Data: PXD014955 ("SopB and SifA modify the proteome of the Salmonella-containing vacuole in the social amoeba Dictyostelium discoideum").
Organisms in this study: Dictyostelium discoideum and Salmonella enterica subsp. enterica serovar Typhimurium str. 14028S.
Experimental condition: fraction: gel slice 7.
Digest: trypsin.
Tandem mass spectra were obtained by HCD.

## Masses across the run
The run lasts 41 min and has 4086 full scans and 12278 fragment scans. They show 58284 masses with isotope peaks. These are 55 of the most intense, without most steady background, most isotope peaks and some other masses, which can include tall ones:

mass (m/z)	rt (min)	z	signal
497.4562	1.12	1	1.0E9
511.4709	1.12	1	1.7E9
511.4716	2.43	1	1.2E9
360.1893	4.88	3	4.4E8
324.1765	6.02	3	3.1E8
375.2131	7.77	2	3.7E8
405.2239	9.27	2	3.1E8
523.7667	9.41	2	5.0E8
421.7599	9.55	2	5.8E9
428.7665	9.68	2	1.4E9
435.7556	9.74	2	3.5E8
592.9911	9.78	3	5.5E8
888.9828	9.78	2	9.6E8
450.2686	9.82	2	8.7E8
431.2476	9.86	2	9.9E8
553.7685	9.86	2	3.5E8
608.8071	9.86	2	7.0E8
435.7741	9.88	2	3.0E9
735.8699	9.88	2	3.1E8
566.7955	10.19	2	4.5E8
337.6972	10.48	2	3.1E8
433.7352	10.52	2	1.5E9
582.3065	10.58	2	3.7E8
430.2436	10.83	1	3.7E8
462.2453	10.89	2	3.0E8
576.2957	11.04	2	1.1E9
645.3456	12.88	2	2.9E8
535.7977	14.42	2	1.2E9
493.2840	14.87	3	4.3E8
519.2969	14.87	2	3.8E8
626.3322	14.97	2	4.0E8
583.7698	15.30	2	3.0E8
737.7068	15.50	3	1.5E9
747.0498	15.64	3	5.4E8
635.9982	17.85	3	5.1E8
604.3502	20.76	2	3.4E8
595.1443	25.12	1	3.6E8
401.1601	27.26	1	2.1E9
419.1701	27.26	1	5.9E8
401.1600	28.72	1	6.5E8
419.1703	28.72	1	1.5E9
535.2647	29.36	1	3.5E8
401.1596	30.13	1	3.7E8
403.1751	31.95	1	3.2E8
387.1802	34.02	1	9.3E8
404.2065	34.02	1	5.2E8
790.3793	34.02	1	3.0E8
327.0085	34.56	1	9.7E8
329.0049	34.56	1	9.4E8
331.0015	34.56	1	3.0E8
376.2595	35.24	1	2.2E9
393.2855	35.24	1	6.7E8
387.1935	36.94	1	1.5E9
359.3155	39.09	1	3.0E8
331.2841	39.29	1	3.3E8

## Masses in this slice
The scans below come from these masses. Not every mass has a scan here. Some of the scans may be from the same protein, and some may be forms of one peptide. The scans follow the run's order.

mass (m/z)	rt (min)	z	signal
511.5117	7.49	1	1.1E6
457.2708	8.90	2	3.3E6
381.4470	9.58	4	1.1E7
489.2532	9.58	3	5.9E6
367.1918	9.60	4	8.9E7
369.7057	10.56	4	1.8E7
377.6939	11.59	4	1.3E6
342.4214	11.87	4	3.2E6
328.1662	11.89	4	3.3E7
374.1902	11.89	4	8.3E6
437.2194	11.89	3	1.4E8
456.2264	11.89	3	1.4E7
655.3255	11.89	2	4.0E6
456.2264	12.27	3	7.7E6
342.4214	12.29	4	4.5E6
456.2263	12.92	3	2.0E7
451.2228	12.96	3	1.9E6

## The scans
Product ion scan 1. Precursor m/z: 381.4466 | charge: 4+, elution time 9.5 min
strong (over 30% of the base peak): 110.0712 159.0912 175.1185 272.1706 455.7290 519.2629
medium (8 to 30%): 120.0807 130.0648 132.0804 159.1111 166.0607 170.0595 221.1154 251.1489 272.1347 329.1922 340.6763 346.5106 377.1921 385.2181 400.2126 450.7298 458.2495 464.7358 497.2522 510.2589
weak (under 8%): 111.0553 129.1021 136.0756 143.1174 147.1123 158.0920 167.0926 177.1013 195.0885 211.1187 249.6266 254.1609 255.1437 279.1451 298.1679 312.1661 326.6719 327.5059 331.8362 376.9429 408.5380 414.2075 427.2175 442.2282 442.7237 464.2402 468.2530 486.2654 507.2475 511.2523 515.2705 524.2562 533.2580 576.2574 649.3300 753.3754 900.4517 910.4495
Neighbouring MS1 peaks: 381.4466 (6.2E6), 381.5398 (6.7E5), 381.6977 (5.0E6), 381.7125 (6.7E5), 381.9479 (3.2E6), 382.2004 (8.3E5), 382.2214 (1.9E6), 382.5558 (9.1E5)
First choice: RDLTHFTH[Carbamidomethyl]WPR
Conf.: more likely than not, 70%
Lower-ranked matches: something unlisted (less likely, 30%)
Peak labels:
ion	m/z
y1	175.1185
y2	272.1706
y3	458.2495
y4++	326.6719
y5	753.3754
y5++	377.1921
y6	900.4517
y6++	450.7298
b2	272.1347
b3	385.2181
b4	486.2654
b5++	312.1661
b8++	533.2580
y1-NH3	158.0920
y2-H2O	254.1609
y2-NH3	255.1437
y3-NH3++	221.1154
b4-H2O	468.2530
b7-H2O++	427.2175
b8-H2O++	524.2562
p-H2O++++	376.9429
H immonium	110.0712
F immonium	120.0807
W immonium	159.0912

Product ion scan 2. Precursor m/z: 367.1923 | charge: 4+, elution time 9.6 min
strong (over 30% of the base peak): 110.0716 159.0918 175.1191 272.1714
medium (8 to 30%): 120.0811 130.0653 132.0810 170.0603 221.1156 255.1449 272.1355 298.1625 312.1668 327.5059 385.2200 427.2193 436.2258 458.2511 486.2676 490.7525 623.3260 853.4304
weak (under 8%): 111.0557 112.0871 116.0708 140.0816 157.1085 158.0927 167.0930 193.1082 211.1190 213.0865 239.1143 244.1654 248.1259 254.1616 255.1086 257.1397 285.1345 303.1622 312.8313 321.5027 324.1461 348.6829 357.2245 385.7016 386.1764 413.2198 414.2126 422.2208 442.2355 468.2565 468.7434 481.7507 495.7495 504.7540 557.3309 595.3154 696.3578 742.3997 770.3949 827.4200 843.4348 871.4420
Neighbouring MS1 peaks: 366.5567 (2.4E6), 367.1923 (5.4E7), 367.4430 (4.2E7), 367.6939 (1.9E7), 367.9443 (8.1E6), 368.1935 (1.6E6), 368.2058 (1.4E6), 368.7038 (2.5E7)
First choice: RDLTHFTHWPR
Conf.: almost certain, 99%
Peak labels:
ion	m/z
y1	175.1191
y2	272.1714
y3	458.2511
y4	595.3154
y4++	298.1625
y5	696.3578
y5++	348.6829
y6	843.4348
y6++	422.2208
b2	272.1355
b3	385.2200
b4	486.2676
b5	623.3260
b5++	312.1668
b6	770.3949
b6++	385.7016
b7	871.4420
b7++	436.2258
b8++	504.7540
y1-H2O	157.1085
y1-NH3	158.0927
y2-H2O	254.1616
y2-NH3	255.1449
y3-NH3++	221.1156
b2-NH3	255.1086
b4-H2O	468.2565
b5-H2O++	303.1622
b7-H2O	853.4304
b7-H2O++	427.2193
b8-H2O++	495.7495
a3	357.2245
a6	742.3997
int. TH-CO	211.1190
int. TH	239.1143
int. HF-CO	257.1397
int. HF	285.1345
int. HW	324.1461
H immonium	110.0716
R-NH3 immonium	112.0871
F immonium	120.0811
W immonium	159.0918

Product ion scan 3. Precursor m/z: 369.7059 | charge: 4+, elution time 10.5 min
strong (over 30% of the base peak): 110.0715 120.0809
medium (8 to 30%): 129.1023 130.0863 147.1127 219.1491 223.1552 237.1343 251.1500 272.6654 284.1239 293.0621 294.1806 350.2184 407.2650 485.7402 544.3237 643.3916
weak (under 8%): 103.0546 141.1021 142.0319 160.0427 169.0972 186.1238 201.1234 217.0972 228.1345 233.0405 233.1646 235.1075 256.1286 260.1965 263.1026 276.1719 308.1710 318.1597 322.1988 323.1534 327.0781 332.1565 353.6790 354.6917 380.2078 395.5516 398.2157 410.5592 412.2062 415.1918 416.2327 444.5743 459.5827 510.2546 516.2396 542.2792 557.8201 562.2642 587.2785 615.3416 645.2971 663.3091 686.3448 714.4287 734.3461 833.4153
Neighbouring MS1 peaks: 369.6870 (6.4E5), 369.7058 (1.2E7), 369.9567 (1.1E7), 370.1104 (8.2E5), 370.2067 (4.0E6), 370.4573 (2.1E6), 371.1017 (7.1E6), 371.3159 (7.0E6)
First choice: [Carbamidomethyl]-VFDKNTAVHLFK
Conf.: about even, 40%
Lower-ranked matches: VFDK[Carbamidomethyl]NTAVHLFK (less likely, 25%); VFD[Carbamidomethyl]KNTAVHLFK (less likely, 10%); something unlisted (less likely, 25%)
The fragments leave the site open.
Peak labels, assuming the first:
ion	m/z
y1	147.1127
y2	294.1806
y3	407.2650
y4	544.3237
y4++	272.6654
y5	643.3916
y5++	322.1988
y6	714.4287
b7	833.4153
y1-NH3	130.0863
a1	129.1023
a2	276.1719
int. HL-CO	223.1552
int. FD-CO	235.1075
int. VH	237.1343
int. HL	251.1500
int. FD	263.1026
int. AVH	308.1710
int. VHL	350.2184
int. HLF	398.2157
H immonium	110.0715
F immonium	120.0809

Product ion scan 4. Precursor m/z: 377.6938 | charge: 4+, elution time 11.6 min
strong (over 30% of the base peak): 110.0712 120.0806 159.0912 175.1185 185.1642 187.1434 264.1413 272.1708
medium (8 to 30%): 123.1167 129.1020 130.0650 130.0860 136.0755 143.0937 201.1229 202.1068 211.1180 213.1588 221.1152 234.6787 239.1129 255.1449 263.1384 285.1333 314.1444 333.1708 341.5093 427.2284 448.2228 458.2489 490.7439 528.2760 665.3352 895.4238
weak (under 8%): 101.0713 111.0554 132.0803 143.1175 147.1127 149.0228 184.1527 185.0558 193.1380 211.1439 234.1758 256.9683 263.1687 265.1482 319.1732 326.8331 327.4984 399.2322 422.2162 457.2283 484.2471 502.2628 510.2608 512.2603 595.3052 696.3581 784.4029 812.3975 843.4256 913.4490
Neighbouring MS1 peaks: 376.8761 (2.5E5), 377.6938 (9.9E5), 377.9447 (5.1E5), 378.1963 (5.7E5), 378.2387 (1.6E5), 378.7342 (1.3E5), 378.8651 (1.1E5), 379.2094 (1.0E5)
Against scan 2, this peptide measures about 42.01 Da heavier. The peaks in common include that scan's y1, y2, y3, y4, y5, y6 and y6++. Moved by the same mass, divided by the ion's charge: that scan's b2 to 314.1444, b3 to 427.2284, b4 to 528.2760, b5 to 665.3352, b5++ to 333.1708.
First choice: [Acetyl]-RDLTHFTHWPR
Conf.: more likely than not, 80%
Lower-ranked matches: something unlisted (less likely, 20%)
Peak labels:
ion	m/z
y1	175.1185
y2	272.1708
y3	458.2489
y4	595.3052
y5	696.3581
y6	843.4256
y6++	422.2162
y7++	490.7439
y7+++	327.4984
b2	314.1444
b3	427.2284
b4	528.2760
b5	665.3352
b5++	333.1708
b6	812.3975
b7	913.4490
b7++	457.2283
y2-NH3	255.1449
y3-NH3++	221.1152
b4-H2O	510.2608
b7-H2O++	448.2228
a3	399.2322
a6	784.4029
int. TH-CO	211.1180
int. TH	239.1129
int. HF	285.1333
H immonium	110.0712
F immonium	120.0806
W immonium	159.0912

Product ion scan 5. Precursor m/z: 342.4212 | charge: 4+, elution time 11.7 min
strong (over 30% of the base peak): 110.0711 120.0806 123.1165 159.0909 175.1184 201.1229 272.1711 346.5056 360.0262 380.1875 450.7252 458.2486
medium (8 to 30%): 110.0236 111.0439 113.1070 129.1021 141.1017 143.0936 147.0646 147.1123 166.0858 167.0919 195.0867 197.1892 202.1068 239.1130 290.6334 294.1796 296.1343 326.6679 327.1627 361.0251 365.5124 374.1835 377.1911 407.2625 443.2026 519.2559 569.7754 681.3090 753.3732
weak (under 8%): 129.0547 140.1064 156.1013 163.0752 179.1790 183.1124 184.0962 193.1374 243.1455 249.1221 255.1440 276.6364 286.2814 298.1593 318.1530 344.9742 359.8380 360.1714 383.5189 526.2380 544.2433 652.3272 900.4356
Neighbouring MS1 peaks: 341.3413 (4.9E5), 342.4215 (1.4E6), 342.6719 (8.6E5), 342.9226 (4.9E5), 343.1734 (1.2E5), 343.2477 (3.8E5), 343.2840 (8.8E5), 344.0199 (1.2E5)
Against scan 2, the neutral mass is about 99.08 Da lighter. Shared peaks include that scan's y1, y2 and y3.
First choice: DLTHFTH[Carbamidomethyl]WPR
Conf.: highly likely, 90%
Peak labels:
ion	m/z
y1	175.1184
y2	272.1711
y3	458.2486
y4	652.3272
y4++	326.6679
y5	753.3732
y5++	377.1911
y6	900.4356
y6++	450.7252
y7++	519.2559
y7+++	346.5056
y8++	569.7754
y8+++	380.1875
y2-NH3	255.1440
y4-NH3++	318.1530
a2	201.1229
int. TH	239.1130
int. FT	249.1221
int. TH[Carbamidomethyl]	296.1343
int. FTH[Carbamidomethyl]	443.2026
H immonium	110.0711
F immonium	120.0806
W immonium	159.0909

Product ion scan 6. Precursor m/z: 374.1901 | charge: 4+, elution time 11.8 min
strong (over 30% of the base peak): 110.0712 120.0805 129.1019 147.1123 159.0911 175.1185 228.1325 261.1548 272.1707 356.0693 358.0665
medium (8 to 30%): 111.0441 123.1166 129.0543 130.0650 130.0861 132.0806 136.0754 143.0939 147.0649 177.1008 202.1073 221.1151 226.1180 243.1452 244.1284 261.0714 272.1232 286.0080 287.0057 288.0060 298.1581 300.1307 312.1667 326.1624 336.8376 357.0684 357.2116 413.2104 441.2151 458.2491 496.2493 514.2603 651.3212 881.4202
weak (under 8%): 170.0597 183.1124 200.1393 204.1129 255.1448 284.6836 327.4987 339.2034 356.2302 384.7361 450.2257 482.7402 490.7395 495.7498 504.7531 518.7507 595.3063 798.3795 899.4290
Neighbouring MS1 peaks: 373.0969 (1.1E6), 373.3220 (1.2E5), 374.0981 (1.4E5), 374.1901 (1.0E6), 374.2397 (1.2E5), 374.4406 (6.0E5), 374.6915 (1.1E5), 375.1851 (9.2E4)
First choice: [Formyl]-RDLTHFTHWPR
Conf.: less likely, 35%
Lower-ranked matches: something unlisted (more likely than not, 65%)
Peak labels:
ion	m/z
y1	175.1185
y2	272.1707
y3	458.2491
y4	595.3063
y4++	298.1581
y7++	490.7395
y7+++	327.4987
b2	300.1307
b3	413.2104
b4	514.2603
b5	651.3212
b5++	326.1624
b6	798.3795
b7	899.4290
b7++	450.2257
b8++	518.7507
y2-NH3	255.1448
y3-NH3++	221.1151
b4-H2O	496.2493
b7-H2O	881.4202
b7-H2O++	441.2151
H immonium	110.0712
F immonium	120.0805
W immonium	159.0911

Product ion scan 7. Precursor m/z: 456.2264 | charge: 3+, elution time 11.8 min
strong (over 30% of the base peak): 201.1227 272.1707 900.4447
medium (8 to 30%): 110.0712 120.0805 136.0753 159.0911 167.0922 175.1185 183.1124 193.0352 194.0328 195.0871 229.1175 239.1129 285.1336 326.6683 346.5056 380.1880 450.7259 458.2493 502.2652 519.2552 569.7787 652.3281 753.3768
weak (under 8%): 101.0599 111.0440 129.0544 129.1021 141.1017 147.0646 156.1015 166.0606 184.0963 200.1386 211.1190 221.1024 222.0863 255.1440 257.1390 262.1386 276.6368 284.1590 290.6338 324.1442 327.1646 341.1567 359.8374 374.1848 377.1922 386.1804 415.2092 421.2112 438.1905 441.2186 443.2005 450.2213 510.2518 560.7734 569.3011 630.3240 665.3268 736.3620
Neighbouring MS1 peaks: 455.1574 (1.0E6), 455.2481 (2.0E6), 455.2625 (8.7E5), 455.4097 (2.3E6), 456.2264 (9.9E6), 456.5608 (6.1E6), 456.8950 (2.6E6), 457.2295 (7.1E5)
The same neutral mass as scan 5, in a different charge state and at about the same time. The peaks in common include scan 5's y5, y5++, y6, y6++, y7++, y7+++, y8++ and y8+++.
First choice: DLTHFTH[Carbamidomethyl]WPR
Conf.: highly likely, 90%
Peak labels:
ion	m/z
y1	175.1185
y2	272.1707
y3	458.2493
y4	652.3281
y4++	326.6683
y5	753.3768
y5++	377.1922
y6	900.4447
y6++	450.7259
y7++	519.2552
y7+++	346.5056
y8++	569.7787
y8+++	380.1880
b2	229.1175
y2-NH3	255.1440
y3-NH3	441.2186
y7-H2O++	510.2518
y8-H2O++	560.7734
a2	201.1227
p-H2O+++	450.2213
int. TH-CO	211.1190
int. TH-H2O	221.1024
int. TH	239.1129
int. HF-CO	257.1390
int. HF	285.1336
int. THF	386.1804
int. FTH[Carbamidomethyl]	443.2005
H immonium	110.0712
F immonium	120.0805
W immonium	159.0911

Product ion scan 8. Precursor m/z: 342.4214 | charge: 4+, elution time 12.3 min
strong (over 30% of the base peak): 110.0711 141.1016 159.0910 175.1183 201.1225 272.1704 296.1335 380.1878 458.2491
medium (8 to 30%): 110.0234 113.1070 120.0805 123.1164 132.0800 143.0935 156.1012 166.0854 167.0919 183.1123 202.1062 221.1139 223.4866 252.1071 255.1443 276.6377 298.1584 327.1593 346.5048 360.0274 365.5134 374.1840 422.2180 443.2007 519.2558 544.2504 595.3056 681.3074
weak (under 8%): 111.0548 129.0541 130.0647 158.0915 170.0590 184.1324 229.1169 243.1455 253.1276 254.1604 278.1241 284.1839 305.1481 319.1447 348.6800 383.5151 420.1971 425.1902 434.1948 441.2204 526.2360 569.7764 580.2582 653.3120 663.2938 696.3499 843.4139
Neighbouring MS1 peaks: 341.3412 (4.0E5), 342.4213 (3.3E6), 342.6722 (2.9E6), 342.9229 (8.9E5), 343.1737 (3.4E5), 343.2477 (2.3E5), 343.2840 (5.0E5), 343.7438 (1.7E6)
The same precursor as scan 5. A modification may sit on another residue here, which would move the fragments between the two sites. The peaks in common include scan 5's y1, y2, y3, y7++, y7+++, y8++ and y8+++.
First choice: DLTH[Carbamidomethyl]FTHWPR
Conf.: highly likely, 85%
Lower-ranked matches: something unlisted (less likely, 15%)
Peak labels:
ion	m/z
y1	175.1183
y2	272.1704
y3	458.2491
y4	595.3056
y4++	298.1584
y5	696.3499
y5++	348.6800
y6	843.4139
y6++	422.2180
y7++	519.2558
y7+++	346.5048
y8++	569.7764
y8+++	380.1878
b2	229.1169
y1-NH3	158.0915
y2-H2O	254.1604
y2-NH3	255.1443
y3-NH3	441.2204
y3-NH3++	221.1139
a2	201.1225
int. TH[Carbamidomethyl]-H2O	278.1241
int. TH[Carbamidomethyl]	296.1335
int. THW	425.1902
int. TH[Carbamidomethyl]F	443.2007
int. TH[Carbamidomethyl]FT	544.2504
int. H[Carbamidomethyl]FTH	580.2582
H immonium	110.0711
F immonium	120.0805
W immonium	159.0910

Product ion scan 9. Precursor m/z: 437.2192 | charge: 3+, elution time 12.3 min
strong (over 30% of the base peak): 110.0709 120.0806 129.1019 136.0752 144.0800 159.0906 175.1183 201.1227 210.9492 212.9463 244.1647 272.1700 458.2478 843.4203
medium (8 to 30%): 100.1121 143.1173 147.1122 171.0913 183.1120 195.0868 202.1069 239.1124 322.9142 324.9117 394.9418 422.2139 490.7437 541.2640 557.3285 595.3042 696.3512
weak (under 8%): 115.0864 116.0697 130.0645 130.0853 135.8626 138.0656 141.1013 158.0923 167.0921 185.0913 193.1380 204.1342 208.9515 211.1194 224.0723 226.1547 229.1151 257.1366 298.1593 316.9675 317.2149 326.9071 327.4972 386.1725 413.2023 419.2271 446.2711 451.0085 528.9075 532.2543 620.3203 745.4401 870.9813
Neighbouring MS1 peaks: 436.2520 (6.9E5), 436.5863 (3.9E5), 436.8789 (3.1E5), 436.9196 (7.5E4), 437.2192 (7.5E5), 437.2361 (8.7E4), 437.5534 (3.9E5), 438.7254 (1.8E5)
Compared with scan 5, the neutral mass is about 57.02 Da lighter. The peaks in common include scan 5's y1, y2 and y3. Moved by the same mass, divided by the ion's charge: that scan's y4 to 595.3042, y4++ to 298.1593, y5 to 696.3512, y6 to 843.4203, y6++ to 422.2139.
First choice: DLTHFTHWPR
Conf.: almost certain, 99%
Peak labels:
ion	m/z
y1	175.1183
y2	272.1700
y3	458.2478
y4	595.3042
y4++	298.1593
y5	696.3512
y6	843.4203
y6++	422.2139
y7++	490.7437
y7+++	327.4972
y8++	541.2640
b2	229.1151
y1-NH3	158.0923
y6-H2O++	413.2023
y8-H2O++	532.2543
a2	201.1227
H immonium	110.0709
F immonium	120.0806
W immonium	159.0906

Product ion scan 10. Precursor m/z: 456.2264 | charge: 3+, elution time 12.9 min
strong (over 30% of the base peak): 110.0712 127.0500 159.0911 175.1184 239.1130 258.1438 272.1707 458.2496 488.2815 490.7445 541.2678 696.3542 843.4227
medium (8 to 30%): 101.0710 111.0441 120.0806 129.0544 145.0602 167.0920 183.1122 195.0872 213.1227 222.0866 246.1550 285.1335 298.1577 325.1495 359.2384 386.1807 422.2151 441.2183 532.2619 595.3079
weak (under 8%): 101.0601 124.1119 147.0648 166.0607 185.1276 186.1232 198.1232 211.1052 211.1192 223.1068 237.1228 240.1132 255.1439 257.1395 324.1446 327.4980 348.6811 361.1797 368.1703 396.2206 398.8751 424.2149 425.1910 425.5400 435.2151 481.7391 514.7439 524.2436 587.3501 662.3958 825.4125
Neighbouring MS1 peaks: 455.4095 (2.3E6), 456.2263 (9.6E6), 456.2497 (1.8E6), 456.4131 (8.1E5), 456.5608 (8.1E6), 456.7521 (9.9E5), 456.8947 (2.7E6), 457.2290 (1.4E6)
First choice: [Carbamidomethyl]-DLTHFTHWPR
Conf.: less likely, 35%
Lower-ranked matches: D[Carbamidomethyl]LTHFTHWPR (less likely, 35%); something unlisted (less likely, 30%)
The fragments leave the site open.
Peak labels, assuming the first:
ion	m/z
y1	175.1184
y2	272.1707
y3	458.2496
y4	595.3079
y4++	298.1577
y5	696.3542
y5++	348.6811
y6	843.4227
y6++	422.2151
y7++	490.7445
y7+++	327.4980
y8++	541.2678
y8+++	361.1797
y9+++	398.8751
b4	524.2436
y2-NH3	255.1439
y3-NH3	441.2183
y6-H2O	825.4125
y7-H2O++	481.7391
y8-H2O++	532.2619
a1	145.0602
a2	258.1438
int. TH-CO	211.1192
int. TH	239.1130
int. HF-CO	257.1395
int. HF	285.1335
int. HW	324.1446
int. THF-H2O	368.1703
int. THF	386.1807
int. THW	425.1910
H immonium	110.0712
F immonium	120.0806
W immonium	159.0911

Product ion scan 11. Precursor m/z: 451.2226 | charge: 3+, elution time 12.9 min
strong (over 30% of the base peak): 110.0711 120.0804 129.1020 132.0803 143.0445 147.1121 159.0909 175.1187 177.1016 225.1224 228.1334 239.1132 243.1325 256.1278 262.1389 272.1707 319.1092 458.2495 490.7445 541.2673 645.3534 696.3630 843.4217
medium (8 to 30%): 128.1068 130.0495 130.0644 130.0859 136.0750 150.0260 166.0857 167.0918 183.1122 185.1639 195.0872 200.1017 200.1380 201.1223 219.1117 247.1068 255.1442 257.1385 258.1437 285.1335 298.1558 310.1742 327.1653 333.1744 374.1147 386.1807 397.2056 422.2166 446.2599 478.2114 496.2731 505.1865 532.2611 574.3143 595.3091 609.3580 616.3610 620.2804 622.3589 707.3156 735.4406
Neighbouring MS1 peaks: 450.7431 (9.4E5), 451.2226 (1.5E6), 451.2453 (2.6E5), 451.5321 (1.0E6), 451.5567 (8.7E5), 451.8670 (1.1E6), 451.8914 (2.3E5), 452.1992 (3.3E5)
Against scan 5, the neutral mass is about 15.01 Da lighter. Recurring here: scan 5's y1, y2 and y3.
First choice: [Acetyl]-DLTHFTHWPR
Conf.: more likely than not, 80%
Lower-ranked matches: something unlisted (less likely, 20%)
Peak labels:
ion	m/z
y1	175.1187
y2	272.1707
y3	458.2495
y4	595.3091
y4++	298.1558
y5	696.3630
y6	843.4217
y6++	422.2166
y7++	490.7445
y8++	541.2673
y2-NH3	255.1442
y8-H2O++	532.2611
a1	130.0495
a2	243.1325
int. THF	386.1807
H immonium	110.0711
F immonium	120.0804
W immonium	159.0909

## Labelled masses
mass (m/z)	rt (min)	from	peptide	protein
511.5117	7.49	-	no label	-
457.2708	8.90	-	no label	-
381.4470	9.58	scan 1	RDLTHFTH[Carbamidomethyl]WPR (uncertain)	rpl7a, if the peptide is right
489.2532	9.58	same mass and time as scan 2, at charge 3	RDLTHFTHWPR	rpl7a
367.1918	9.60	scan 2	RDLTHFTHWPR	rpl7a
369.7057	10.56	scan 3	[Carbamidomethyl]-VFDKNTAVHLFK (only a guess)	rpl7a, if the peptide is right
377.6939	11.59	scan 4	[Acetyl]-RDLTHFTHWPR (uncertain)	rpl7a, if the peptide is right
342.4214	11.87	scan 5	DLTHFTH[Carbamidomethyl]WPR	rpl7a
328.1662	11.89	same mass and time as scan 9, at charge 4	DLTHFTHWPR	rpl7a
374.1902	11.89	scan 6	[Formyl]-RDLTHFTHWPR (only a guess)	rpl7a, if the peptide is right
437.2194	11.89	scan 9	DLTHFTHWPR	rpl7a
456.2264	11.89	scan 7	DLTHFTH[Carbamidomethyl]WPR	rpl7a
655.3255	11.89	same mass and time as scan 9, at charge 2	DLTHFTHWPR	rpl7a
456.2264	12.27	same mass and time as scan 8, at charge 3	DLTH[Carbamidomethyl]FTHWPR	rpl7a
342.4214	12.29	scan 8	DLTH[Carbamidomethyl]FTHWPR	rpl7a
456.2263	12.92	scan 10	[Carbamidomethyl]-DLTHFTHWPR (only a guess)	rpl7a, if the peptide is right
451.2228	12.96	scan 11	[Acetyl]-DLTHFTHWPR (uncertain)	rpl7a, if the peptide is right

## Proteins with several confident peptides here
- Scans 2, 5, 7, 8 and 9: 2 peptides of Large ribosomal subunit protein eL8 (rpl7a, Q54ZD1). These scans cover residues 64-74 of its 285 residues. Scans 1, 3, 4, 6, 10 and 11 may belong here too.